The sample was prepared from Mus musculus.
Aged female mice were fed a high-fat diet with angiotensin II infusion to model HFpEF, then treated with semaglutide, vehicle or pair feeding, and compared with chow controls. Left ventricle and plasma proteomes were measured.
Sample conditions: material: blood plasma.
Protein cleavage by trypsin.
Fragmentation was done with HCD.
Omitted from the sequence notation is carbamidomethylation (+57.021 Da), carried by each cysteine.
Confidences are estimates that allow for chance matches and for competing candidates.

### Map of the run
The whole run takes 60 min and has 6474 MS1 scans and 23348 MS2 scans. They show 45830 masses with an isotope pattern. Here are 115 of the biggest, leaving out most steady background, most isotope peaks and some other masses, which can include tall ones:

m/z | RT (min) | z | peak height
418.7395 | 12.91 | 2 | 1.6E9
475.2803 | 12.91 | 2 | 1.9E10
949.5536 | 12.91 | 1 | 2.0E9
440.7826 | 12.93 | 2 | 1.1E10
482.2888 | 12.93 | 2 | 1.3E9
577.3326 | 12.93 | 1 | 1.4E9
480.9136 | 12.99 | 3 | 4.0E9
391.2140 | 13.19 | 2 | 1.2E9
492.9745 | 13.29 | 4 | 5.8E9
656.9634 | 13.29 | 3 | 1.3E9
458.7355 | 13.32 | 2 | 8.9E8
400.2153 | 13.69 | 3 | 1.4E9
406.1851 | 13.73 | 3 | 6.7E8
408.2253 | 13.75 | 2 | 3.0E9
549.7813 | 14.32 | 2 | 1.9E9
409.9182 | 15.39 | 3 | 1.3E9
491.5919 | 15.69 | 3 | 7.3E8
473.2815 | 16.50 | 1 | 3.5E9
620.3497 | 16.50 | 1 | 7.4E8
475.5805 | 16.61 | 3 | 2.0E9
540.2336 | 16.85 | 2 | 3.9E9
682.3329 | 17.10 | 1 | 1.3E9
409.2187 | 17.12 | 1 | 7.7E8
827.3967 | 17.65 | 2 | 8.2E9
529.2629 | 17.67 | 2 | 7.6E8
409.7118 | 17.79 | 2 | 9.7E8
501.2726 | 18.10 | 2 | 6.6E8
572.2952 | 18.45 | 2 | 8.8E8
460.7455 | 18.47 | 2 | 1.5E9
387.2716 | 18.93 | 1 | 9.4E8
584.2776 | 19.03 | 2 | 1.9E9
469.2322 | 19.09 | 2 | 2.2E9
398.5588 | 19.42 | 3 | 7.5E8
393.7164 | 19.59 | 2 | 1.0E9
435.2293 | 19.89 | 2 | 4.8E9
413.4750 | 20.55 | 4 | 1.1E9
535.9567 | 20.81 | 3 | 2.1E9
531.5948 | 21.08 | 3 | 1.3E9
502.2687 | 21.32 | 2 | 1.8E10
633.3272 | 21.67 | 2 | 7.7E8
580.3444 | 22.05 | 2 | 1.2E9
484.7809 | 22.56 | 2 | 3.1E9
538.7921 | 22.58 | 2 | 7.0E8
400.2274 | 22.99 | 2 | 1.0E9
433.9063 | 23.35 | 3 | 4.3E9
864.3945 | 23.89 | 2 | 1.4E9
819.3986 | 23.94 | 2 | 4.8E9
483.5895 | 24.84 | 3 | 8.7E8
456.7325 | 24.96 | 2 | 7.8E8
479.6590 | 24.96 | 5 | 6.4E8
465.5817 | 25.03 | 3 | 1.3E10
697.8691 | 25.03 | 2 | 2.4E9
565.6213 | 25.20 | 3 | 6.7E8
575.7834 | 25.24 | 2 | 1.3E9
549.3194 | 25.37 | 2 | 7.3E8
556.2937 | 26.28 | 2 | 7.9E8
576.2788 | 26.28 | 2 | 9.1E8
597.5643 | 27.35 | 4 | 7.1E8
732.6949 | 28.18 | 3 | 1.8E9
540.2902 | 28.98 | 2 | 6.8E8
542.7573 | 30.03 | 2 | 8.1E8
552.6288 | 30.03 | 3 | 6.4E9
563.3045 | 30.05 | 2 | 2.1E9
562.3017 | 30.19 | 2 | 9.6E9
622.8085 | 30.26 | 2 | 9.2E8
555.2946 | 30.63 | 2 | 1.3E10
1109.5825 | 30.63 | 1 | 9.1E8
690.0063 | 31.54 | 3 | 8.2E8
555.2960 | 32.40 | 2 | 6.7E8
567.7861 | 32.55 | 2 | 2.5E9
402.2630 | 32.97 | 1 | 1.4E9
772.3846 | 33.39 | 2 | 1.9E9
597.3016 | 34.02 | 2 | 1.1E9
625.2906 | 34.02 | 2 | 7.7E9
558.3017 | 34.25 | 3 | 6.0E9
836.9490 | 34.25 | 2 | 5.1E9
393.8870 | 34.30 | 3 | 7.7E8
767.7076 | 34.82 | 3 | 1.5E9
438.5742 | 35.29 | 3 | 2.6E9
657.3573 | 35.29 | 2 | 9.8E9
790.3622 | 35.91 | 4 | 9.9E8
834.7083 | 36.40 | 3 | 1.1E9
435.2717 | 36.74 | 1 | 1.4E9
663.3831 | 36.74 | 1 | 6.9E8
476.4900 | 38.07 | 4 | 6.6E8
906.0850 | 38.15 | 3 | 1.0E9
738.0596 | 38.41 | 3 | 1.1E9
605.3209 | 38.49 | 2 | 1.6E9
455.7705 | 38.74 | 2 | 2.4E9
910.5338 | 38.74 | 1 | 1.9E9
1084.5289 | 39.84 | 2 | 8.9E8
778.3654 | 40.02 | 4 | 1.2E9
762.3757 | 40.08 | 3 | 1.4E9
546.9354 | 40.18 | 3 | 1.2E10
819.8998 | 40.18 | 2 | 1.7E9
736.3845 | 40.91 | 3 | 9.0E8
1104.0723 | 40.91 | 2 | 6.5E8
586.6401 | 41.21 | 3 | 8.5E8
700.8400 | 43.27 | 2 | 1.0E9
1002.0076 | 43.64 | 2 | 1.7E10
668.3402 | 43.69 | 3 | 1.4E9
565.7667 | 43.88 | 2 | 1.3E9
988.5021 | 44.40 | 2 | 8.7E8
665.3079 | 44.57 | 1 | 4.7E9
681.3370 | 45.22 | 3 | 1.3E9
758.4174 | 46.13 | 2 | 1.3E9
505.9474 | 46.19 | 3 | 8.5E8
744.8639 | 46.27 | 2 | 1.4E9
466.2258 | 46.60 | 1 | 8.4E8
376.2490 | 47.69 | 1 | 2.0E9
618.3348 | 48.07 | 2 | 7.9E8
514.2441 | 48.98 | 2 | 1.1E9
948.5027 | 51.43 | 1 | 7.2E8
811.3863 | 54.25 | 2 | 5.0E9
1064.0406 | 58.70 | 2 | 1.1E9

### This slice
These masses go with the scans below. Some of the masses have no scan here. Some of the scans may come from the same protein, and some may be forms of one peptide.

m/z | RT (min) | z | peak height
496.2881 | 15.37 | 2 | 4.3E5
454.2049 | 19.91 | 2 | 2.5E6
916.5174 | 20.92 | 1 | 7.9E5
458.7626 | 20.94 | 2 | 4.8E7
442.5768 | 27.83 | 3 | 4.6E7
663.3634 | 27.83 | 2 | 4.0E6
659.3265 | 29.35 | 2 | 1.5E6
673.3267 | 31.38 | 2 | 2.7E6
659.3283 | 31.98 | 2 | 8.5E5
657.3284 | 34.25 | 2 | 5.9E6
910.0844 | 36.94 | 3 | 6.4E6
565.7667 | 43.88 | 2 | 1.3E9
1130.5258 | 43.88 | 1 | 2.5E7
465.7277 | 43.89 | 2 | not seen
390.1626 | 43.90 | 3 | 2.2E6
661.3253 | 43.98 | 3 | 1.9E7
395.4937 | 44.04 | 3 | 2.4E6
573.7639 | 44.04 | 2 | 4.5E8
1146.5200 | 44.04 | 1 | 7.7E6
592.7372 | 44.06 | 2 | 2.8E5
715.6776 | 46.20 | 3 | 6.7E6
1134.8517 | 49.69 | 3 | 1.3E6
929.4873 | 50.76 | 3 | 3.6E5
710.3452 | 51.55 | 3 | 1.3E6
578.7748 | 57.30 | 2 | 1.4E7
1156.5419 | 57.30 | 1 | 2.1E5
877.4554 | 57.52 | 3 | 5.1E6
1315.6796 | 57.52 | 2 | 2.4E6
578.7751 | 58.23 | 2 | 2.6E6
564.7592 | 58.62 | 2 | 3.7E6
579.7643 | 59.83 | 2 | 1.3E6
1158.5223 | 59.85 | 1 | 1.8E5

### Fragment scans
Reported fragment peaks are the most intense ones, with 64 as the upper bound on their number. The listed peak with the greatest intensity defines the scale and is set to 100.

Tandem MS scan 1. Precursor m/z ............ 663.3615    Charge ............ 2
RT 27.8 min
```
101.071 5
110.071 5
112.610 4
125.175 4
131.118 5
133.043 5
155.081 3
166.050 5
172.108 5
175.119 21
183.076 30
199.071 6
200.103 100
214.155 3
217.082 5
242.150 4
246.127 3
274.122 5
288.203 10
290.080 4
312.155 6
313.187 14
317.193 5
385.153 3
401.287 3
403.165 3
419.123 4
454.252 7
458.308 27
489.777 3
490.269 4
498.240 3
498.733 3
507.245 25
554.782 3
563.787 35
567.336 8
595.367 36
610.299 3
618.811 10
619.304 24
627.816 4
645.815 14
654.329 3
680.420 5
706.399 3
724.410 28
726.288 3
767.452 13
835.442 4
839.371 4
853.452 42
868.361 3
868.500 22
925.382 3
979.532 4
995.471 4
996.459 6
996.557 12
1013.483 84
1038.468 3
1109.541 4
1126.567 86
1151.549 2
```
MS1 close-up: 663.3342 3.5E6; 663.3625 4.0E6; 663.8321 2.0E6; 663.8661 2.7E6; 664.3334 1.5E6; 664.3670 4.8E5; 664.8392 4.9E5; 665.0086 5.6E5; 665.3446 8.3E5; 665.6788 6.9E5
Possible sequences:
- ESLQTSLLHAAR [0.99]
From: Albumin superfamily member 1 (Albfm1, F8VQ07)
Fragment assignments: 101.071 Imm-Q, 110.071 Imm-H, 175.119 y1, 199.071 b2-H2O, 217.082 b2, 312.155 b3-H2O, 317.193 y3, 454.252 y4, 489.777 y9-H2O²⁺, 490.269 y9-NH3²⁺, 567.336 y5, 680.420 y6, 767.452 y7, 868.500 y8, 979.532 y9-NH3, 996.557 y9

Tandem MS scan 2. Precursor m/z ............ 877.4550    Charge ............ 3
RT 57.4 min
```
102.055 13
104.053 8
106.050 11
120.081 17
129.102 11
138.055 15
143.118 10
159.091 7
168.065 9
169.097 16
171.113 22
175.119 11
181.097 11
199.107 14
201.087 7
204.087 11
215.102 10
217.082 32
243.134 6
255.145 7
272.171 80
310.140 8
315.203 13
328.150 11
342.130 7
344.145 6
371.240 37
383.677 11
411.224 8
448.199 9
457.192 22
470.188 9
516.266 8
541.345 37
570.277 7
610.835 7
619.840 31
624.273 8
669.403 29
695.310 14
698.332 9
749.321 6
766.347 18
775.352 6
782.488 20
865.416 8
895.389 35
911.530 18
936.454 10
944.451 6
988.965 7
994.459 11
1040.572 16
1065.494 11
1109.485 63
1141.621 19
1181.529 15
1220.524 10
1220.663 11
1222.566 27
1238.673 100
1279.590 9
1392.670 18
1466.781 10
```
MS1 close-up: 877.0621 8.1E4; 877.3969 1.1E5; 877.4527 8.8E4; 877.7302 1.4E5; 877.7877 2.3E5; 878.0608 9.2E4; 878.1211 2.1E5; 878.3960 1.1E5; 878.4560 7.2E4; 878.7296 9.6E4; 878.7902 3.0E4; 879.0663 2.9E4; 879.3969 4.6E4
Possible sequences:
- AVPPNNSNAAEVDLPTEELQGLVPR [0.99]
From: Coagulation factor XIII A chain (F13a1, Q8BH61)
Fragment assignments: 102.055 Imm-E, 143.118 a2, 171.113 b2, 175.119 y1, 181.097 int PT-H2O, 199.107 int PT, 201.087 int AE, 215.102 int VD, 243.134 int EL, 255.145 y2-NH3, 272.171 y2, 310.140 int PTE-H2O, 328.150 int PTE, 344.145 int EVD, 371.240 y3, 457.192 int PTEE, 541.345 y5, 570.277 int PTEEL, 610.835 y11-H2O²⁺, 619.840 y11²⁺, 624.273 int PPNNSN, 669.403 y6, 698.332 int PTEELQ, 782.488 y7, 865.416 b9, 911.530 y8, 936.454 b10, 1040.572 y9, 1065.494 b11, 1141.621 y10, 1220.663 y11-H2O, 1238.673 y11, 1279.590 b13, 1392.670 b14, 1466.781 y13

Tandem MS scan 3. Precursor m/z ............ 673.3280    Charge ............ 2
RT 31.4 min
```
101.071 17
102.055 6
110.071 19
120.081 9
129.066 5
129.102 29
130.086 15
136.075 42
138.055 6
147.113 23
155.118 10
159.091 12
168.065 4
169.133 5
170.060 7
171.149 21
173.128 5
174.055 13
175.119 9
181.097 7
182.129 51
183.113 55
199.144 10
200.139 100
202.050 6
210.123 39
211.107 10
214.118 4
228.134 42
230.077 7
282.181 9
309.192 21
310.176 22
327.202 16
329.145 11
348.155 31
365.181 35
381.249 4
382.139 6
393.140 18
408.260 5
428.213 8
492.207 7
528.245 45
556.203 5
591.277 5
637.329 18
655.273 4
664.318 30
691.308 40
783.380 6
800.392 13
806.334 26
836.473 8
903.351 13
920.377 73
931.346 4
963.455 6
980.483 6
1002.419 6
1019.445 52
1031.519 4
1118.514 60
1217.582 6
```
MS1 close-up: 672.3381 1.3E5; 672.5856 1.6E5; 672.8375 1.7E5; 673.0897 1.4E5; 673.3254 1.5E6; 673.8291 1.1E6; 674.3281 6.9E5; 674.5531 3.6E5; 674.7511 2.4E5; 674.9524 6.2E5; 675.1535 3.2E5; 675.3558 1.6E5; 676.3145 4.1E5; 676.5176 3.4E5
Possible sequences:
- QVVVNDYYW[+31.9898]K [0.90]
From: Complement component C6 (C6, E9Q6D8)
Fragment assignments: 101.071 a1, 129.102 y1-H2O, 130.086 y1-NH3, 136.075 Imm-Y, 147.113 y1, 159.091 Imm-W, 171.149 int VV-CO, 199.144 int VV, 200.139 a2, 210.123 b2-H2O, 211.107 b2-NH3, 214.118 int VN, 228.134 b2, 230.077 int ND, 309.192 b3-H2O, 310.176 b3-NH3, 327.202 b3, 329.145 int VND, 348.155 y2-NH3, 365.181 y2, 382.139 int YW[+31.9898], 393.140 int NDY, 408.260 b4-H2O, 428.213 int VVND, 492.207 int VNDY, 528.245 y3, 556.203 int NDYY, 637.329 b6-H2O, 664.318 p-H2O²⁺, 691.308 y4, 800.392 b7-H2O, 806.334 y5, 903.351 y6-NH3, 920.377 y6, 963.455 b8-H2O, 1002.419 y7-NH3, 1019.445 y7, 1118.514 y8, 1217.582 y9

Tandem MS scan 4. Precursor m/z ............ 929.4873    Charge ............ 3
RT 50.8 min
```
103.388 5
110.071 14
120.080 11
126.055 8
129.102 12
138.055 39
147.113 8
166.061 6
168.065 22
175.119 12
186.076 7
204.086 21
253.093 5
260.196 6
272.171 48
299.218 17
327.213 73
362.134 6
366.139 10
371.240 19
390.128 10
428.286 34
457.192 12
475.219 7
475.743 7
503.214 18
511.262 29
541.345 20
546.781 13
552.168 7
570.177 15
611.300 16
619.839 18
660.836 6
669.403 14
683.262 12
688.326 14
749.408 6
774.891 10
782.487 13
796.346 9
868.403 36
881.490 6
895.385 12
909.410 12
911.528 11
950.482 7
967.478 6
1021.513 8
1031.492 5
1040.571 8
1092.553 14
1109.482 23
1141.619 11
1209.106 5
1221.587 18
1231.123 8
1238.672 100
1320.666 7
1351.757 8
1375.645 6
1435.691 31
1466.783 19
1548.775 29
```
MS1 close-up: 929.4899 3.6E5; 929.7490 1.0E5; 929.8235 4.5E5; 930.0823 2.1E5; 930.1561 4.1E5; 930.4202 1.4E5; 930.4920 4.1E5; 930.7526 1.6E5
Relative to scan 2, the neutral mass is about 156.10 Da heavier. The peaks in common include that scan's y6, y7, y8, y9, y10, y11, y11²⁺ and y13. Moved by the same mass: scan 2's b2 to 327.213 (b3 here), b9 to 1021.513 (b10 here), b10 to 1092.553 (b11 here), b11 to 1221.587 (b12 here), b13 to 1435.691 (b14 here).
Possible sequences:
- RAVPPNNSNAAEVDLPTEELQGLVPR [0.99]
From: Coagulation factor XIII A chain (F13a1, Q8BH61)
Fragment assignments: 175.119 y1, 272.171 y2, 299.218 a3, 327.213 b3, 371.240 y3, 457.192 int PTEE, 475.743 b9²⁺, 511.262 b10²⁺, 541.345 y5, 546.781 b11²⁺, 611.300 b12²⁺, 619.839 y11²⁺, 660.836 b13²⁺, 669.403 y6, 749.408 b7, 774.891 b15²⁺, 782.487 y7, 911.528 y8, 950.482 b9, 1021.513 b10, 1040.571 y9, 1092.553 b11, 1141.619 y10, 1221.587 b12, 1238.672 y11, 1320.666 b13, 1351.757 y12, 1435.691 b14, 1466.783 y13, 1548.775 b15

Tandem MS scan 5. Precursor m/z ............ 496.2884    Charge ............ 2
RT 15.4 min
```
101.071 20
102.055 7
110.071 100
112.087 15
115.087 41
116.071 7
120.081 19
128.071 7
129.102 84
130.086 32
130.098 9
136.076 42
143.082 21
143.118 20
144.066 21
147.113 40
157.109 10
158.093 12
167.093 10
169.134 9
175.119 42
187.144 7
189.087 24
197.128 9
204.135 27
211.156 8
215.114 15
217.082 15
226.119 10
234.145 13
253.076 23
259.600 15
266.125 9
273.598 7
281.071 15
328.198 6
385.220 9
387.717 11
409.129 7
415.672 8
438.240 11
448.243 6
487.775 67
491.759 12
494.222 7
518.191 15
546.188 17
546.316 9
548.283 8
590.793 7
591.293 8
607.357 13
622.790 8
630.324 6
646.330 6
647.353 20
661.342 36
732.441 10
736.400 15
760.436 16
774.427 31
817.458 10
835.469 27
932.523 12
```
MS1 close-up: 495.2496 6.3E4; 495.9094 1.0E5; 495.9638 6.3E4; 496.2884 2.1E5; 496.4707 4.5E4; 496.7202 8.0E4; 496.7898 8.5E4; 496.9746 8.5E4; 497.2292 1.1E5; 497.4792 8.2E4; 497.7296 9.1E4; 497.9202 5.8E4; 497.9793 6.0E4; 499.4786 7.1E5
Possible sequences:
- RVEYVIGR [0.99]
From: Coagulation factor XIII A chain (F13a1, Q8BH61)
Fragment assignments: 102.055 Imm-E, 112.087 Imm-R-NH3, 136.076 Imm-Y, 157.109 y1-H2O, 158.093 y1-NH3, 175.119 y1, 215.114 y2-NH3, 328.198 y3-NH3, 385.220 b3, 487.775 p-NH3²⁺, 548.283 b4, 607.357 y5, 630.324 b5-NH3, 647.353 b5, 732.441 a6, 736.400 y6, 760.436 b6, 817.458 b7, 835.469 y7

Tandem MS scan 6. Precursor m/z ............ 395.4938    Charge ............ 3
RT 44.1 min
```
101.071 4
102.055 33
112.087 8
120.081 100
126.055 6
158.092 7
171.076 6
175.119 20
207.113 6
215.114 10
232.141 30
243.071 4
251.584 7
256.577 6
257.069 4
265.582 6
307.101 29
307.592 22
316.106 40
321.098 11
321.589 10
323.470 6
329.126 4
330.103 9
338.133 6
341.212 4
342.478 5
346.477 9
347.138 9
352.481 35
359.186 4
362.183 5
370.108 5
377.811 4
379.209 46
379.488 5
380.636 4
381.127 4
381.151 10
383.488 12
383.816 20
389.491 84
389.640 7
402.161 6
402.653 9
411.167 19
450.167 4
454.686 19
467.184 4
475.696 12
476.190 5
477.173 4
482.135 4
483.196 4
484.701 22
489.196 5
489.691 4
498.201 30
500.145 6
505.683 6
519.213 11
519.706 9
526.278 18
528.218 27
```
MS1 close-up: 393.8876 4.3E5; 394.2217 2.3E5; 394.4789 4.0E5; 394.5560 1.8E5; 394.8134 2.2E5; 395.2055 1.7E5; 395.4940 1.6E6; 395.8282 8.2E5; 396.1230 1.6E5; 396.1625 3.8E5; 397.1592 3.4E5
Possible sequences:
- ESFQEFFGR, carrying a calcium ion in place of two protons (+37.947 Da) at an undetermined site [0.90]
From: a variant or close relative of Serum amyloid A-1 protein (Saa1, P05366)
Fragment assignments: 101.071 Imm-Q, 102.055 a1, 112.087 Imm-R-NH3, 120.081 Imm-F, 158.092 y1-NH3, 175.119 y1, 215.114 y2-NH3, 232.141 y2, 323.470 y7³⁺, 338.133 y5-H2O²⁺, 347.138 y5²⁺, 352.481 y8³⁺, 362.183 y3-NH3, 379.209 y3, 389.491 p-H2O³⁺, 402.161 y6-H2O²⁺, 402.653 y6-NH3²⁺, 411.167 y6²⁺, 475.696 y7-H2O²⁺, 476.190 y7-NH3²⁺, 484.701 y7²⁺, 519.213 y8-H2O²⁺, 519.706 y8-NH3²⁺, 526.278 y4, 528.218 y8²⁺

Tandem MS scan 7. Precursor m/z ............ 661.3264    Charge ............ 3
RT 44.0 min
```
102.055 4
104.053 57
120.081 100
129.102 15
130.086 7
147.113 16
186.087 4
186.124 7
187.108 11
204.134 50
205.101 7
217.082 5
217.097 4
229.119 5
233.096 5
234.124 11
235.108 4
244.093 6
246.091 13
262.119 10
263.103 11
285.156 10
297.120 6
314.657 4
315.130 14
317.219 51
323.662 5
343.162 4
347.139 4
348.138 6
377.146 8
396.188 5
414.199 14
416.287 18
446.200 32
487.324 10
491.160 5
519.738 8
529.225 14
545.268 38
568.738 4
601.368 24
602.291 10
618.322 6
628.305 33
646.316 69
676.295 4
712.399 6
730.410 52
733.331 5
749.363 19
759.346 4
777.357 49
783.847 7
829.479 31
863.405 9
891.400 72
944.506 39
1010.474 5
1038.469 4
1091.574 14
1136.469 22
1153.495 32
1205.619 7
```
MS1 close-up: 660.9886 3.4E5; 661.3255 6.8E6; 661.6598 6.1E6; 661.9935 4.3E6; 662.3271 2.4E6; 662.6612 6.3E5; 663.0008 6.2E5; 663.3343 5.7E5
Possible sequences:
- SRSDVTMNFDVENAVLGK [0.99]
From: Coagulation factor XIII A chain (F13a1, Q8BH61)
Fragment assignments: 102.055 Imm-E, 104.053 Imm-M, 120.081 Imm-F, 129.102 y1-H2O, 130.086 y1-NH3, 147.113 y1, 186.087 int NA, 186.124 y2-H2O, 187.108 y2-NH3, 204.134 y2, 205.101 int TM-CO, 229.119 int VE, 233.096 int TM, 234.124 int NF-CO, 235.108 int FD-CO, 244.093 int EN, 246.091 int MN, 262.119 int NF, 263.103 int FD, 285.156 int NAV, 297.120 int ENA-H2O, 314.657 b6-H2O²⁺, 315.130 int ENA, 317.219 y3, 323.662 b6²⁺, 343.162 int VEN, 347.139 int TMN, 377.146 int NFD, 414.199 int VENA, 416.287 y4, 446.200 b4, 487.324 y5, 519.738 b9²⁺, 545.268 b5, 568.738 b10-NH3²⁺, 601.368 y6, 618.322 a6, 628.305 b6-H2O, 646.316 b6, 712.399 y7-H2O, 730.410 y7, 749.363 a7, 759.346 b7-H2O, 777.357 b7, 783.847 b14²⁺, 829.479 y8, 863.405 a8, 891.400 b8, 944.506 y9, 1010.474 a9, 1038.469 b9, 1091.574 y10, 1136.469 b10-NH3, 1153.495 b10, 1205.619 y11

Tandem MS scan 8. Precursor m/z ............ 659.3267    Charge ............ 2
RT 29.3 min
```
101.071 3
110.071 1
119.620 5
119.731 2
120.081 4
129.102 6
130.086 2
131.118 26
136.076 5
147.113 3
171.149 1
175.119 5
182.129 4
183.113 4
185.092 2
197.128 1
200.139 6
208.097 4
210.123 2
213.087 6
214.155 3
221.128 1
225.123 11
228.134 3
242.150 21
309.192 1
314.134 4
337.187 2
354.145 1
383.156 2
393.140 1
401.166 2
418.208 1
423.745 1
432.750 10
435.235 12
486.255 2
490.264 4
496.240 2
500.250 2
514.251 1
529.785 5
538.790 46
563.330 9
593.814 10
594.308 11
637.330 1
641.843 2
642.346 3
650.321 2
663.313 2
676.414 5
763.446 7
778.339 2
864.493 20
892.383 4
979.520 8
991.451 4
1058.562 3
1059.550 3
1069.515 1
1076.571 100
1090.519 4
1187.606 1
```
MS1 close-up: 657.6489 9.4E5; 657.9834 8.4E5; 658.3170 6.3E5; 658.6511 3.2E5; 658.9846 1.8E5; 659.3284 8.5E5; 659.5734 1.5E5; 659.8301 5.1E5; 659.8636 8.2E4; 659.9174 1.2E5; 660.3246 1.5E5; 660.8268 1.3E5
Possible sequences:
- QVVVNDYYW[+3.9949]K [0.40]
From: Complement component C6 (C6, E9Q6D8), if the peptide is right
Fragment assignments: 101.071 a1, 129.102 y1-H2O, 130.086 y1-NH3, 136.076 Imm-Y, 147.113 y1, 200.139 a2, 210.123 b2-H2O, 228.134 b2, 309.192 b3-H2O, 337.187 y2, 500.250 y3, 637.330 b6-H2O, 650.321 p-H2O²⁺, 663.313 y4, 778.339 y5, 892.383 y6, 991.451 y7, 1090.519 y8

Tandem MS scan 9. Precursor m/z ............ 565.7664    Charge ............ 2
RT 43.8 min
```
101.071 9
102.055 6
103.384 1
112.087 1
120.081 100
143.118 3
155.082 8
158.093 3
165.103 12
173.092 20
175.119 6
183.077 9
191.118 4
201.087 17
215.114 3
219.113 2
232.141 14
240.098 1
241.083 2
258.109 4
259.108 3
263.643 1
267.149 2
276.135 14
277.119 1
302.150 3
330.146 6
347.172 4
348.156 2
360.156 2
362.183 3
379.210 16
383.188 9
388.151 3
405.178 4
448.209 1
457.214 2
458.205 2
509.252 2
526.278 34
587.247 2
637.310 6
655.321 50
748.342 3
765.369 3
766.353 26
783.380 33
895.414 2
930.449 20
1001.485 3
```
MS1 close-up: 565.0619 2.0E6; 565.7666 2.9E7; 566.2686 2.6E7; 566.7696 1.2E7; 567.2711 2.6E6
Possible sequences:
- EAFQEFFGR [0.99]
From: Serum amyloid A-1 protein (Saa1, P05366)
Fragment assignments: 101.071 Imm-Q, 102.055 a1, 112.087 Imm-R-NH3, 120.081 Imm-F, 158.093 y1-NH3, 173.092 a2, 175.119 y1, 183.077 b2-H2O, 191.118 int AF-CO, 201.087 b2, 215.114 y2-NH3, 219.113 int AF, 232.141 y2, 240.098 int QE-H2O, 258.109 int QE, 259.108 int EF-H2O, 263.643 y4²⁺, 276.135 int FQ, 277.119 int EF, 330.146 b3-H2O, 347.172 int AFQ, 348.156 b3, 362.183 y3-NH3, 379.210 y3, 383.188 y6-H2O²⁺, 405.178 int FQE, 457.214 y7-NH3²⁺, 458.205 b4-H2O, 509.252 y4-NH3, 526.278 y4, 587.247 b5-H2O, 637.310 y5-H2O, 655.321 y5, 765.369 y6-H2O, 766.353 y6-NH3, 783.380 y6, 930.449 y7, 1001.485 y8

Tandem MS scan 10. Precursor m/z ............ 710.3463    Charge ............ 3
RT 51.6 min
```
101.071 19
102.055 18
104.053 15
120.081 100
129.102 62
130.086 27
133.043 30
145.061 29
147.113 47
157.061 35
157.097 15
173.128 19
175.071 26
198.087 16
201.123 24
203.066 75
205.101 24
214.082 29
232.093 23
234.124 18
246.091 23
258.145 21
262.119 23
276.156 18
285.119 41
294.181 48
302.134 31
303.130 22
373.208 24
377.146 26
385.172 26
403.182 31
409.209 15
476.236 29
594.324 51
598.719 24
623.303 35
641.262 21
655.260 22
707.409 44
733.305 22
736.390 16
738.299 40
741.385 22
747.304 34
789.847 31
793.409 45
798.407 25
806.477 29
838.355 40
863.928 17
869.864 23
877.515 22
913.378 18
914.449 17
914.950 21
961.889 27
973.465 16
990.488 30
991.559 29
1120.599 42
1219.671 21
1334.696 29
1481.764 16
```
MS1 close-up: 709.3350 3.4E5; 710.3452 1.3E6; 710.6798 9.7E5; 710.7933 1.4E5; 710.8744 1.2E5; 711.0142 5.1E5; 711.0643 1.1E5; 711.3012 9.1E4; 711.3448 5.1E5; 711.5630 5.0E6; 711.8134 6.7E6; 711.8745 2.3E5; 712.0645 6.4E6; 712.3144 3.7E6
Possible sequences:
- SDVTMNFDVENAVLGKDFK [0.99]
From: Coagulation factor XIII A chain (F13a1, Q8BH61)
Fragment assignments: 102.055 Imm-E, 104.053 Imm-M, 120.081 Imm-F, 129.102 y1-H2O, 130.086 y1-NH3, 147.113 y1, 173.128 int VT-CO, 175.071 a2, 201.123 int VT, 203.066 b2, 234.124 int NF-CO, 246.091 int MN, 262.119 int NF, 294.181 y2, 302.134 b3, 377.146 int NFD, 385.172 b4-H2O, 403.182 b4, 409.209 y3, 594.324 y5, 707.409 y6, 741.385 y13²⁺, 798.407 y14²⁺, 806.477 y7, 863.928 y15²⁺, 877.515 y8, 914.449 y16²⁺, 914.950 y16²⁺ M+1, 991.559 y9, 1120.599 y10, 1219.671 y11, 1334.696 y12, 1481.764 y13

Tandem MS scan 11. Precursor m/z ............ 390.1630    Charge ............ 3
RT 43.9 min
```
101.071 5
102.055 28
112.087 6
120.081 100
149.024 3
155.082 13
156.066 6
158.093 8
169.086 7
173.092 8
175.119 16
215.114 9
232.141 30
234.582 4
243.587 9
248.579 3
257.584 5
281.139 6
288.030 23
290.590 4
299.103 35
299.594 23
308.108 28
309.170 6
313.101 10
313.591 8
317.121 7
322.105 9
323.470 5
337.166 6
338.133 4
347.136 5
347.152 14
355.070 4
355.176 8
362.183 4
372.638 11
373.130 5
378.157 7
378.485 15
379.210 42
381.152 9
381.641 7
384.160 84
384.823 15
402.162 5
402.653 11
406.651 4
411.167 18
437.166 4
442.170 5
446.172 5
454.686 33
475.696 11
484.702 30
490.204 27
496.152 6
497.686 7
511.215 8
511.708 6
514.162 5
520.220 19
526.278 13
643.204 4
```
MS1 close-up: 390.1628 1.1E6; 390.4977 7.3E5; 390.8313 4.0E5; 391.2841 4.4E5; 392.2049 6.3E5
Compared with scan 9, this peptide measures about 37.95 Da heavier. The peaks in common include scan 9's y1, y2, y3 and y4.
Possible sequences:
- EAFQEFFGR with a calcium ion in place of two protons (+37.947 Da); the site is not settled [0.90]
From: Serum amyloid A-1 protein (Saa1, P05366)
Fragment assignments: 101.071 Imm-Q, 102.055 a1, 112.087 Imm-R-NH3, 120.081 Imm-F, 158.093 y1-NH3, 173.092 a2, 175.119 y1, 215.114 y2-NH3, 232.141 y2, 323.470 y7³⁺, 338.133 y5-H2O²⁺, 347.136 y5²⁺, 347.152 y8³⁺, 362.183 y3-NH3, 379.210 y3, 384.160 p-H2O³⁺, 402.162 y6-H2O²⁺, 402.653 y6-NH3²⁺, 411.167 y6²⁺, 475.696 y7-H2O²⁺, 484.702 y7²⁺, 511.215 y8-H2O²⁺, 511.708 y8-NH3²⁺, 514.162 int AFQE[+37.9469], 520.220 y8²⁺, 526.278 y4, 643.204 b5

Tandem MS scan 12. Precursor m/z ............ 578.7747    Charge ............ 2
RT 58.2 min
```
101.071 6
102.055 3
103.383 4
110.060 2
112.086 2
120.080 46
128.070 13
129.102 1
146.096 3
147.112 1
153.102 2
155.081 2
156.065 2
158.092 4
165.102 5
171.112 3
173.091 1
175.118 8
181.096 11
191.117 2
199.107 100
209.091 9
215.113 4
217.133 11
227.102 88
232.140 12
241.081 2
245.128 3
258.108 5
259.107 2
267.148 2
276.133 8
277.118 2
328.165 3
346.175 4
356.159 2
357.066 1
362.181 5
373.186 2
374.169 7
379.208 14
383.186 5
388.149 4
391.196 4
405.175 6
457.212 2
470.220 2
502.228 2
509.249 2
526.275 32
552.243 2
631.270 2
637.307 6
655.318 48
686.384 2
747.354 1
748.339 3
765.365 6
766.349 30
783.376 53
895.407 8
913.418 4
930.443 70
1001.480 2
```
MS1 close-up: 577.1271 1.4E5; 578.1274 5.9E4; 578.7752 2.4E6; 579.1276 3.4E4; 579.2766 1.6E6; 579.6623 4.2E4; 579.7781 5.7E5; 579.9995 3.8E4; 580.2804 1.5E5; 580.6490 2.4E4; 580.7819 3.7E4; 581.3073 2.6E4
Relative to scan 9, the neutral mass is about 26.02 Da heavier. The peaks in common include that scan's y1, y2, y3, y4, y5, y6, y7 and y8. Shifted by that mass: scan 9's b2 to 227.102, b3 to 374.169.
Possible sequences:
- [+26.0157]-EAFQEFFGR [0.90]
From: Serum amyloid A-1 protein (Saa1, P05366)
Fragment assignments: 101.071 Imm-Q, 102.055 Imm-E, 112.086 Imm-R-NH3, 120.080 Imm-F, 128.070 a1, 156.065 b1, 158.092 y1-NH3, 175.118 y1, 199.107 a2, 209.091 b2-H2O, 215.113 y2-NH3, 227.102 b2, 232.140 y2, 258.108 int QE, 259.107 int EF-H2O, 276.133 int FQ, 277.118 int EF, 328.165 y5²⁺, 346.175 a3, 356.159 b3-H2O, 362.181 y3-NH3, 374.169 b3, 379.208 y3, 383.186 y6-H2O²⁺, 405.175 int FQE, 457.212 y7-NH3²⁺, 502.228 b4, 509.249 y4-NH3, 526.275 y4, 552.243 int FQEF, 631.270 b5, 637.307 y5-H2O, 655.318 y5, 765.365 y6-H2O, 766.349 y6-NH3, 783.376 y6, 913.418 y7-NH3, 930.443 y7, 1001.480 y8

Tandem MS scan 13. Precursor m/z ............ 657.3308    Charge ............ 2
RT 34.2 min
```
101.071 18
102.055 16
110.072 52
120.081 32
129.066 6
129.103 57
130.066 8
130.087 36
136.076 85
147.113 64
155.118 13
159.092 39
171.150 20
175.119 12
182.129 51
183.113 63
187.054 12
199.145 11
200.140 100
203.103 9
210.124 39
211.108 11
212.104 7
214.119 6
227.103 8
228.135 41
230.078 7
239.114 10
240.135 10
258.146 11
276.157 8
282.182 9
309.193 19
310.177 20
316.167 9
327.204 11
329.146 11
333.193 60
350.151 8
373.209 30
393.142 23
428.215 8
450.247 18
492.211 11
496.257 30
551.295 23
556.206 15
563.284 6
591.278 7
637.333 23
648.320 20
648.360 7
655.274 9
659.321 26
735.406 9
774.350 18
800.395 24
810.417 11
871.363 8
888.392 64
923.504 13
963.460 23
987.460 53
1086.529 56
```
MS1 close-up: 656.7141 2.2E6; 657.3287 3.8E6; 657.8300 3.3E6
Compared with scan 3, this peptide measures about 31.99 Da lighter. The peaks in common include that scan's b2, b3 and y1. Shifted by that mass: scan 3's y2 to 333.193, y3 to 496.257, y4 to 659.321, y5 to 774.350, y6 to 888.392.
Possible sequences:
- QVVVNDYYWK [0.99]
From: Complement component C6 (C6, E9Q6D8)
Fragment assignments: 101.071 a1, 129.103 y1-H2O, 130.087 y1-NH3, 136.076 Imm-Y, 147.113 y1, 159.092 Imm-W, 171.150 int VV-CO, 199.145 int VV, 200.140 a2, 210.124 b2-H2O, 211.108 b2-NH3, 214.119 int VN, 228.135 b2, 230.078 int ND, 309.193 b3-H2O, 310.177 b3-NH3, 316.167 y2-NH3, 327.204 b3, 329.146 int VND, 333.193 y2, 350.151 int YW, 393.142 int NDY, 428.215 int VVND, 492.211 int VNDY, 496.257 y3, 556.206 int NDYY, 637.333 b6-H2O, 648.320 p-H2O²⁺, 659.321 y4, 774.350 y5, 800.395 b7-H2O, 871.363 y6-NH3, 888.392 y6, 963.460 b8-H2O, 987.460 y7, 1086.529 y8

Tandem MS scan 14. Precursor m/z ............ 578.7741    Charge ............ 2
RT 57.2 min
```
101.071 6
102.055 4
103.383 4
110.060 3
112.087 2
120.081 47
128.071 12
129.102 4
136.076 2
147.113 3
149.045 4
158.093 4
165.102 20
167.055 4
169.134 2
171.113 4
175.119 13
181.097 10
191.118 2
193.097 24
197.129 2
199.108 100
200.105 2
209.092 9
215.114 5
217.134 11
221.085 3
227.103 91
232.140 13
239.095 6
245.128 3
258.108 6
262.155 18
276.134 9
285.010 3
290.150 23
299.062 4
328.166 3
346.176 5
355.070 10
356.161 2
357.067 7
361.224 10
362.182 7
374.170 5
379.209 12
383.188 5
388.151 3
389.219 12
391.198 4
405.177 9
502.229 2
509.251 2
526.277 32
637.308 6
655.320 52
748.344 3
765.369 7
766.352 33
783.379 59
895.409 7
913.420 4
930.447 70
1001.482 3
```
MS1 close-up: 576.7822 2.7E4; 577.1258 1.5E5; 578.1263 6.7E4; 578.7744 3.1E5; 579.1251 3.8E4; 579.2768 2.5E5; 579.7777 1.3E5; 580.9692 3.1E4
The same precursor as scan 12. The peaks in common include that scan's y2, y3, y4, y5, y5²⁺, y6, y7 and y8.
Possible sequences:
- [+26.0157]-EAFQEFFGR [0.90]
From: Serum amyloid A-1 protein (Saa1, P05366)
Fragment assignments: 101.071 Imm-Q, 102.055 Imm-E, 112.087 Imm-R-NH3, 120.081 Imm-F, 128.071 a1, 158.093 y1-NH3, 175.119 y1, 199.108 a2, 209.092 b2-H2O, 215.114 y2-NH3, 227.103 b2, 232.140 y2, 258.108 int QE, 276.134 int FQ, 328.166 y5²⁺, 346.176 a3, 356.161 b3-H2O, 362.182 y3-NH3, 374.170 b3, 379.209 y3, 383.188 y6-H2O²⁺, 405.177 int FQE, 502.229 b4, 509.251 y4-NH3, 526.277 y4, 637.308 y5-H2O, 655.320 y5, 765.369 y6-H2O, 766.352 y6-NH3, 783.379 y6, 913.420 y7-NH3, 930.447 y7, 1001.482 y8

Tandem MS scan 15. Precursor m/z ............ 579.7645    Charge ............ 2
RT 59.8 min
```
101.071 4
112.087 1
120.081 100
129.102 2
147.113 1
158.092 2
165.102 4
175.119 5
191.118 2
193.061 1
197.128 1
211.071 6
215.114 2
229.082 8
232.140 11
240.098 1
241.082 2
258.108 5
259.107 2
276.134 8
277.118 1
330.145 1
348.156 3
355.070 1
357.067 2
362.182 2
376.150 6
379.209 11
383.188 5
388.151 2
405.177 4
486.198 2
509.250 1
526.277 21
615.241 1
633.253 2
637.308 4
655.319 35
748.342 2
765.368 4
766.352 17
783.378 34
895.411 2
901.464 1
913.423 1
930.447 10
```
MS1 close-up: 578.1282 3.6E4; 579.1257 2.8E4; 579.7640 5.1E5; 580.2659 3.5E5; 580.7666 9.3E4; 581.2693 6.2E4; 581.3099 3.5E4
Relative to scan 9, the neutral mass is about 28.00 Da heavier. The peaks in common include scan 9's y1, y2, y3, y4, y5, y6 and y7. Shifted by that mass: that scan's b2 to 229.082, b3 to 376.150.
Possible sequences:
- [+27.9949]-EAFQEFFGR [0.85]
From: Serum amyloid A-1 protein (Saa1, P05366)
Fragment assignments: 101.071 Imm-Q, 112.087 Imm-R-NH3, 120.081 Imm-F, 158.092 y1-NH3, 175.119 y1, 211.071 b2-H2O, 215.114 y2-NH3, 229.082 b2, 232.140 y2, 240.098 int QE-H2O, 258.108 int QE, 259.107 int EF-H2O, 276.134 int FQ, 277.118 int EF, 348.156 a3, 362.182 y3-NH3, 376.150 b3, 379.209 y3, 383.188 y6-H2O²⁺, 405.177 int FQE, 486.198 b4-H2O, 509.250 y4-NH3, 526.277 y4, 615.241 b5-H2O, 633.253 b5, 637.308 y5-H2O, 655.319 y5, 765.368 y6-H2O, 766.352 y6-NH3, 783.378 y6, 913.423 y7-NH3, 930.447 y7

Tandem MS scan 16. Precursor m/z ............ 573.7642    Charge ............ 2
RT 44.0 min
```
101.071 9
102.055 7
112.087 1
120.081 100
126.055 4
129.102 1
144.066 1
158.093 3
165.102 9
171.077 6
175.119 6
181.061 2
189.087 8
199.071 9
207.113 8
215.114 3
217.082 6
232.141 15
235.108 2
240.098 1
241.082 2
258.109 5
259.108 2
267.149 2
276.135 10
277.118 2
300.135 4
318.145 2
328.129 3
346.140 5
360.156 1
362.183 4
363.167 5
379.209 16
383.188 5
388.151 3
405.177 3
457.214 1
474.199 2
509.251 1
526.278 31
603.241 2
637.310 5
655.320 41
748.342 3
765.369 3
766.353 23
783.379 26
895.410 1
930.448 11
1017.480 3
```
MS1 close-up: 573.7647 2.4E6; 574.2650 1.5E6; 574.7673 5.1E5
Against scan 6, the neutral mass is about 37.95 Da lighter. The peaks in common include that scan's y1, y2, y3 and y4.
Possible sequences:
- ESFQEFFGR [0.99]
From: a variant or close relative of Serum amyloid A-1 protein (Saa1, P05366)
Fragment assignments: 101.071 Imm-Q, 102.055 a1, 112.087 Imm-R-NH3, 120.081 Imm-F, 158.093 y1-NH3, 175.119 y1, 189.087 a2, 199.071 b2-H2O, 207.113 int SF-CO, 215.114 y2-NH3, 217.082 b2, 232.141 y2, 235.108 int SF, 240.098 int QE-H2O, 258.109 int QE, 259.108 int EF-H2O, 276.135 int FQ, 277.118 int EF, 346.140 b3-H2O, 362.183 y3-NH3, 363.167 int SFQ, 379.209 y3, 383.188 y6-H2O²⁺, 405.177 int FQE, 457.214 y7-NH3²⁺, 474.199 b4-H2O, 526.278 y4, 603.241 b5-H2O, 637.310 y5-H2O, 655.320 y5, 765.369 y6-H2O, 766.353 y6-NH3, 783.379 y6, 930.448 y7, 1017.480 y8

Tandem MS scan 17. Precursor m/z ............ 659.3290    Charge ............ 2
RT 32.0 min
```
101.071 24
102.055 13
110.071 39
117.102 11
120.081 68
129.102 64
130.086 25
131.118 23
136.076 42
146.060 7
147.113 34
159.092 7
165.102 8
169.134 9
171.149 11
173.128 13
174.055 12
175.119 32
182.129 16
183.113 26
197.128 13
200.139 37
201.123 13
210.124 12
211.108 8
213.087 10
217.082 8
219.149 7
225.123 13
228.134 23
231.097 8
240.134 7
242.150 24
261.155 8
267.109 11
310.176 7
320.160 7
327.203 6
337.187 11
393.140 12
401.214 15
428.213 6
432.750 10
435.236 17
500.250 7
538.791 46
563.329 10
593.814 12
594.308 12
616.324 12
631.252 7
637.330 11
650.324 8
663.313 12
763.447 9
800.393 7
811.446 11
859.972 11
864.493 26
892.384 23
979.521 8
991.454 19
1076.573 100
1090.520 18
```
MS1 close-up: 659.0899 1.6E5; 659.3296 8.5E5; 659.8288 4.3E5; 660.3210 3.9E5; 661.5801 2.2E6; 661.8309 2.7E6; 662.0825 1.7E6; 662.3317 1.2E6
Relative to scan 13, this peptide measures about 4.00 Da heavier. The peaks in common include scan 13's b2, b3 and y1. Shifted by that mass: that scan's y2 to 337.187, y3 to 500.250, y4 to 663.313, y6 to 892.384, y7 to 991.454.
Possible sequences:
- QVVVNDYYW[+3.9949]K [0.90]
From: Complement component C6 (C6, E9Q6D8)
Fragment assignments: 101.071 a1, 129.102 y1-H2O, 130.086 y1-NH3, 136.076 Imm-Y, 147.113 y1, 159.092 Imm-W, 200.139 a2, 210.124 b2-H2O, 211.108 b2-NH3, 228.134 b2, 310.176 b3-NH3, 320.160 y2-NH3, 327.203 b3, 337.187 y2, 393.140 int NDY, 428.213 int VVND, 500.250 y3, 637.330 b6-H2O, 650.324 p-H2O²⁺, 663.313 y4, 800.393 b7-H2O, 892.384 y6, 991.454 y7, 1090.520 y8

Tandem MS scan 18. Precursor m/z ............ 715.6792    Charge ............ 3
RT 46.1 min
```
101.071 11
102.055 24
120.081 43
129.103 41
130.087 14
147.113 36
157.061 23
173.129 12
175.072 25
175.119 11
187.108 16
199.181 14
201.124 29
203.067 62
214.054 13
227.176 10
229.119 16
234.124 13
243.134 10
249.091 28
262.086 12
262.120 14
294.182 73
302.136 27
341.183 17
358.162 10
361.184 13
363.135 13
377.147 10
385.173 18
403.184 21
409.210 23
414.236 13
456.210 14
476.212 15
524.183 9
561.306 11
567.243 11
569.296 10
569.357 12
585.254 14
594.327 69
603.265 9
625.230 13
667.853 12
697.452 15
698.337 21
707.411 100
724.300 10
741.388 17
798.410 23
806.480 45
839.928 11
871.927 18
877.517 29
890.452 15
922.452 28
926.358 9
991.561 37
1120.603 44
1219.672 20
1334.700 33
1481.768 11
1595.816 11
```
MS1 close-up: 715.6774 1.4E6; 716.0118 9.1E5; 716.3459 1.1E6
Compared with scan 10, this peptide measures about 16.00 Da heavier. Shared peaks include scan 10's y8, y9, y10, y11, y12, y13, y13²⁺ and y14²⁺. Shifted by that mass, divided by the ion's charge: scan 10's y15²⁺ to 871.927, y16²⁺ to 922.452.
Possible sequences:
- SDVTM[+15.9949]NFDVENAVLGKDFK [0.99]
From: Coagulation factor XIII A chain (F13a1, Q8BH61)
Fragment assignments: 102.055 Imm-E, 120.081 Imm-F, 129.103 y1-H2O, 130.087 y1-NH3, 147.113 y1, 173.129 int VT-CO, 175.072 a2, 201.124 int VT, 203.067 b2, 229.119 int VE, 234.124 int NF-CO, 249.091 int TM[+15.9949], 262.086 int M[+15.9949]N, 262.120 int NF, 294.182 y2, 302.136 b3, 363.135 int TM[+15.9949]N, 377.147 int NFD, 385.173 b4-H2O, 403.184 b4, 409.210 y3, 414.236 int LGKD, 476.212 int NFDV, 524.183 int M[+15.9949]NFD, 594.327 y5, 667.853 y12²⁺, 707.411 y6, 741.388 y13²⁺, 798.410 y14²⁺, 806.480 y7, 839.928 y15-CH4SO²⁺, 871.927 y15²⁺, 877.517 y8, 890.452 y16-CH4SO²⁺, 922.452 y16²⁺, 926.358 b8, 991.561 y9, 1120.603 y10, 1219.672 y11, 1334.700 y12, 1481.768 y13, 1595.816 y14

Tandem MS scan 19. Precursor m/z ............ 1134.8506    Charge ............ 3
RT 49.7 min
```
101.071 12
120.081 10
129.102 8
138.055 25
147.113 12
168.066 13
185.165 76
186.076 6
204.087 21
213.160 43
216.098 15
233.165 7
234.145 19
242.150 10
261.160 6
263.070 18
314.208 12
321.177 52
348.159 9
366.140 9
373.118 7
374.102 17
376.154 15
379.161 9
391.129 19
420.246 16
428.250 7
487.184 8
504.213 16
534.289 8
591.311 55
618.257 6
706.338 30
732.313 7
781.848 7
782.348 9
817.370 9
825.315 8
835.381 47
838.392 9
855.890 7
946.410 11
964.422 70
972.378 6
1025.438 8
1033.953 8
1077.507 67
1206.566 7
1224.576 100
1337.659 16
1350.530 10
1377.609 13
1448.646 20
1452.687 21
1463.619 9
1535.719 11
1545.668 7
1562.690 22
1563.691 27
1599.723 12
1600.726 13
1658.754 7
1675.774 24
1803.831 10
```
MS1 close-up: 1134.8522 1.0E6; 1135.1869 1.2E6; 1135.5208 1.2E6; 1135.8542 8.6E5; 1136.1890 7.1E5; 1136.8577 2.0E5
Possible sequences:
- VITNYFSAHDNDANLQM[+15.9949]DIFLEEDGNVSSK [0.99]
From: Coagulation factor XIII A chain (F13a1, Q8BH61)
Fragment assignments: 101.071 Imm-Q, 120.081 Imm-F, 129.102 y1-H2O, 147.113 y1, 185.165 a2, 213.160 b2, 216.098 int TN, 233.165 int IF-CO, 234.145 y2, 242.150 int LQ, 261.160 int IF, 263.070 int M[+15.9949]D, 314.208 b3, 321.177 y3, 376.154 int M[+15.9949]DI, 379.161 int TNY, 391.129 int QM[+15.9949]D, 420.246 y4, 428.250 b4, 504.213 int LQM[+15.9949]D, 534.289 y5, 591.311 b5, 706.338 y7, 781.848 b14²⁺, 782.348 b14²⁺ M+1, 817.370 y8-H2O, 835.381 y8, 838.392 b15²⁺, 946.410 y9-H2O, 964.422 y9, 1077.507 y10, 1206.566 y11-H2O, 1224.576 y11, 1337.659 y12, 1377.609 b12, 1448.646 b13, 1452.687 y13, 1535.719 y14-CH4SO, 1545.668 b14-NH3, 1562.690 b14, 1563.691 b14 M+1, 1599.723 y14, 1600.726 y14 M+1, 1658.754 b15-NH3, 1675.774 b15, 1803.831 b16

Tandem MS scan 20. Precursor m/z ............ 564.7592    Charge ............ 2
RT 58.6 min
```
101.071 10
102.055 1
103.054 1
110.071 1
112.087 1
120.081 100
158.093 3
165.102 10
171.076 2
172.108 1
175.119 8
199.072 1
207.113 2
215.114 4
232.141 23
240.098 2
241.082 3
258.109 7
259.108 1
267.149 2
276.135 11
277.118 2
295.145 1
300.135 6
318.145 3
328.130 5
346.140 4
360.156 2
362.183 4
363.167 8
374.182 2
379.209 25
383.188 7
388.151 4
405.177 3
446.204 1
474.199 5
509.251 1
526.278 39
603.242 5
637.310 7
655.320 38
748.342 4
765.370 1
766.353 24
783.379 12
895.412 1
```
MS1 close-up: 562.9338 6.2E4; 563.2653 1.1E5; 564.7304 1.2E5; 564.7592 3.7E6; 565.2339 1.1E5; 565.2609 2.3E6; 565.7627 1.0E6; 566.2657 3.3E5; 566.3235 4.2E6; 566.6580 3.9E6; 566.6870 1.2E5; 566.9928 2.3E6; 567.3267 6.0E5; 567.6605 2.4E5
Against scan 16, this peptide measures about 18.01 Da lighter. The peaks in common include scan 16's y1, y2, y3, y4, y5 and y6. Shifted by that mass: that scan's b2 to 199.072.
Possible sequences:
- ES[-18.0106]FQEFFGR [0.75]
- E[-18.0106]SFQEFFGR [0.10]
Localization is not certain.
From: a variant or close relative of Serum amyloid A-1 protein (Saa1, P05366), if the peptide is right
Fragment assignments (first sequence): 101.071 Imm-Q, 102.055 a1, 112.087 Imm-R-NH3, 120.081 Imm-F, 158.093 y1-NH3, 171.076 a2, 175.119 y1, 199.072 b2, 215.114 y2-NH3, 232.141 y2, 240.098 int QE-H2O, 258.109 int QE, 259.108 int EF-H2O, 267.149 int FF-CO, 276.135 int FQ, 277.118 int EF, 295.145 int FF, 318.145 a3, 328.130 b3-H2O, 346.140 b3, 362.183 y3-NH3, 379.209 y3, 383.188 y6-H2O²⁺, 405.177 int FQE, 446.204 a4, 474.199 b4, 509.251 y4-NH3, 526.278 y4, 603.242 b5, 637.310 y5-H2O, 655.320 y5, 765.370 y6-H2O, 766.353 y6-NH3, 783.379 y6

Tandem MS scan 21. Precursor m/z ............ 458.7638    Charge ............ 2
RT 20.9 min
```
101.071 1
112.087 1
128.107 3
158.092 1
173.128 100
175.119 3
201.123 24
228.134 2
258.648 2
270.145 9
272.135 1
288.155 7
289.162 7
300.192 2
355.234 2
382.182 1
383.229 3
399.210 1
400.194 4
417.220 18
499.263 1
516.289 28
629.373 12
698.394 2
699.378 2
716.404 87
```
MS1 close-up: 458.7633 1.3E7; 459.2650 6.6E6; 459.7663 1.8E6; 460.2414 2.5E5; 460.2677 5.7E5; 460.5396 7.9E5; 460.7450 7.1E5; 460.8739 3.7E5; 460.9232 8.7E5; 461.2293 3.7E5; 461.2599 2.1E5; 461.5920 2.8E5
Possible sequences:
- SISLVQGGR [0.99]
From: Complement component C6 (C6, E9Q6D8)
Fragment assignments: 101.071 Imm-Q, 112.087 Imm-R-NH3, 158.092 y1-NH3, 173.128 a2, 175.119 y1, 201.123 b2, 228.134 int VQ, 258.648 y5²⁺, 270.145 b3-H2O, 272.135 y3-NH3, 288.155 b3, 289.162 y3, 300.192 int SLV, 383.229 b4-H2O, 399.210 y4-H2O, 400.194 y4-NH3, 417.220 y4, 499.263 y5-NH3, 516.289 y5, 629.373 y6, 698.394 y7-H2O, 699.378 y7-NH3, 716.404 y7

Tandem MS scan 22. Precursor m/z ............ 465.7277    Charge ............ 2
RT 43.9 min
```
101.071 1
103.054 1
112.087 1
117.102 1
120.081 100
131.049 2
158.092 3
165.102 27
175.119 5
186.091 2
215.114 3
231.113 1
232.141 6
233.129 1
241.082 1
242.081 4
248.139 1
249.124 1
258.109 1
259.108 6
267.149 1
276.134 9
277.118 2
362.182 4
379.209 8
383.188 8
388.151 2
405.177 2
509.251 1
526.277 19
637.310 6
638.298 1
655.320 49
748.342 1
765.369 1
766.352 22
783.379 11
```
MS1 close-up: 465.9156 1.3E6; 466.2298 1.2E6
Relative to scan 9, this peptide measures about 200.08 Da lighter. The peaks in common include scan 9's y1, y2, y3, y4, y5 and y6.
Possible sequences:
- FQEFFGR [0.99]
From: Serum amyloid A-1 protein (Saa1, P05366) (or a close relative)
Fragment assignments: 101.071 Imm-Q, 112.087 Imm-R-NH3, 120.081 Imm-F, 158.092 y1-NH3, 175.119 y1, 215.114 y2-NH3, 232.141 y2, 248.139 a2, 249.124 int EF-CO, 258.109 int QE, 259.108 b2-NH3, 276.134 b2, 277.118 int EF, 362.182 y3-NH3, 379.209 y3, 383.188 y6-H2O²⁺, 388.151 b3-NH3, 405.177 b3, 509.251 y4-NH3, 526.277 y4, 637.310 y5-H2O, 638.298 y5-NH3, 655.320 y5, 765.369 y6-H2O, 766.352 y6-NH3, 783.379 y6

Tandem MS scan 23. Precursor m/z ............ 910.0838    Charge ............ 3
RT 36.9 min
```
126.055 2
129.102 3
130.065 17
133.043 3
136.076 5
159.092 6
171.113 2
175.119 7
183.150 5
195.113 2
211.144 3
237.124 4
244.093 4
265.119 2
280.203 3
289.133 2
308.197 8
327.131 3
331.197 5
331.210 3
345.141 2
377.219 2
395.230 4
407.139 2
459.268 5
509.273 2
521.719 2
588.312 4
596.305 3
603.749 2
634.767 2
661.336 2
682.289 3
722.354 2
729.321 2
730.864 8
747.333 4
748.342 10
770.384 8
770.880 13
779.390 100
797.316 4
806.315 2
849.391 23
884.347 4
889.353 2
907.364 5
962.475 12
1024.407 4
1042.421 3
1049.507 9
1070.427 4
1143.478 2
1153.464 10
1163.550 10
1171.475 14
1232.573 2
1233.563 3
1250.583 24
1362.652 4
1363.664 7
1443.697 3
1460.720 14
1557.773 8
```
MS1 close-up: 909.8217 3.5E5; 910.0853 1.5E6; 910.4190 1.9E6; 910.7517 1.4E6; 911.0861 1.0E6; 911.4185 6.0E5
Possible sequences:
- YTCKEDSWTPPISNSLTCEQGVR [0.99]
From: a variant or close relative of Complement component C6 (C6, E9Q6D8)
Fragment assignments: 133.043 Imm-C(cam), 136.076 Imm-Y, 159.092 Imm-W, 175.119 y1, 183.150 int PI-CO, 195.113 int PP, 211.144 int PI, 237.124 a2, 265.119 b2, 289.133 int CK, 308.197 int PPI, 331.210 y3, 395.230 int PPIS, 407.139 b3-H2O, 459.268 y4, 509.273 int PPISN, 588.312 y5, 596.305 int PPISNS, 634.767 b10²⁺, 682.289 b5, 722.354 y13-NH3²⁺, 730.864 y13²⁺, 748.342 y6, 770.384 y14-H2O²⁺, 770.880 y14-NH3²⁺, 779.390 y14²⁺, 797.316 b6, 849.391 y7, 884.347 b7, 962.475 y8, 1049.507 y9, 1070.427 b8, 1143.478 a9, 1153.464 b9-H2O, 1163.550 y10, 1171.475 b9, 1232.573 y21²⁺, 1233.563 y11-NH3, 1250.583 y11, 1363.664 y12, 1443.697 y13-NH3, 1460.720 y13, 1557.773 y14

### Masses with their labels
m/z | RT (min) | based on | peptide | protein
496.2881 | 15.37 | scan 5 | RVEYVIGR | F13a1
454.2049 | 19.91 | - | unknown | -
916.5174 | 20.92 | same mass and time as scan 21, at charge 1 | SISLVQGGR | C6
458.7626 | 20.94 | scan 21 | SISLVQGGR | C6
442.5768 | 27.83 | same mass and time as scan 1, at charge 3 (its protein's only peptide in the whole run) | ESLQTSLLHAAR | Albfm1 (rests on one peptide)
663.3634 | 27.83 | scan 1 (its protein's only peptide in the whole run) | ESLQTSLLHAAR | Albfm1 (rests on one peptide)
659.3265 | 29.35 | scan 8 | QVVVNDYYW[+3.9949]K (only a guess) | C6, if the peptide is right
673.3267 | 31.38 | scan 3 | QVVVNDYYW[+31.9898]K | C6
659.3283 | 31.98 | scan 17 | QVVVNDYYW[+3.9949]K | C6
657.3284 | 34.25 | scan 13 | QVVVNDYYWK | C6
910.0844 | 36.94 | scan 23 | YTCKEDSWTPPISNSLTCEQGVR | a variant or close relative of C6
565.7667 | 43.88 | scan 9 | EAFQEFFGR | Saa1
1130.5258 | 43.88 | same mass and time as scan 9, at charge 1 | EAFQEFFGR | Saa1
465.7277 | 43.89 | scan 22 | FQEFFGR | Saa1 (or a close relative)
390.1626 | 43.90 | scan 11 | EAFQEFFGR with a calcium ion in place of two protons (+37.947 Da); the site is not settled | Saa1
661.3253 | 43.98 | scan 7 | SRSDVTMNFDVENAVLGK | F13a1
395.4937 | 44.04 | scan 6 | ESFQEFFGR, carrying a calcium ion in place of two protons (+37.947 Da) at an undetermined site | a variant or close relative of Saa1
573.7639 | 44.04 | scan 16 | ESFQEFFGR | a variant or close relative of Saa1
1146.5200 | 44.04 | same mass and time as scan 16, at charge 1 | ESFQEFFGR | a variant or close relative of Saa1
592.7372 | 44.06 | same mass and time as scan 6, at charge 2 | ESFQEFFGR and a calcium ion in place of two protons (+37.947 Da), position not fixed by the fragments | a variant or close relative of Saa1
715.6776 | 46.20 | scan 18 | SDVTM[+15.9949]NFDVENAVLGKDFK | F13a1
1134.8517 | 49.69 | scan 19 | VITNYFSAHDNDANLQM[+15.9949]DIFLEEDGNVSSK | F13a1
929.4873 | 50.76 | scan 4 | RAVPPNNSNAAEVDLPTEELQGLVPR | F13a1
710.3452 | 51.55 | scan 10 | SDVTMNFDVENAVLGKDFK | F13a1
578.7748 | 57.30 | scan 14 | [+26.0157]-EAFQEFFGR | Saa1
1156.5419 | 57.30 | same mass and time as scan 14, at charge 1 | [+26.0157]-EAFQEFFGR | Saa1
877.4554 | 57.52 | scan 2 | AVPPNNSNAAEVDLPTEELQGLVPR | F13a1
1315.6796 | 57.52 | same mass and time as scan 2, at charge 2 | AVPPNNSNAAEVDLPTEELQGLVPR | F13a1
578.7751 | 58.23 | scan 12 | [+26.0157]-EAFQEFFGR | Saa1
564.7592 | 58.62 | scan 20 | ES[-18.0106]FQEFFGR (uncertain) | a variant or close relative of Saa1, if the peptide is right
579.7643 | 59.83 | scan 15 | [+27.9949]-EAFQEFFGR | Saa1
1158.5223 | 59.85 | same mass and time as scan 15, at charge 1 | [+27.9949]-EAFQEFFGR | Saa1

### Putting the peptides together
- Scans 2, 4, 5, 7, 10, 18 and 19: 6 peptides of Coagulation factor XIII A chain (F13a1, Q8BH61). These scans cover residues 13-38, 101-108, 335-364 and 515-535 of its 732 residues.
- Scans 3, 13, 17, 21 and 23: 3 peptides of Complement component C6 (C6, E9Q6D8) or of its close relatives. Scan 8 may belong here too.
- Scans 6, 9, 11, 12, 14, 15, 16 and 22: 3 peptides of Serum amyloid A-1 protein (Saa1, P05366) or of its close relatives. Scan 20 may belong here too.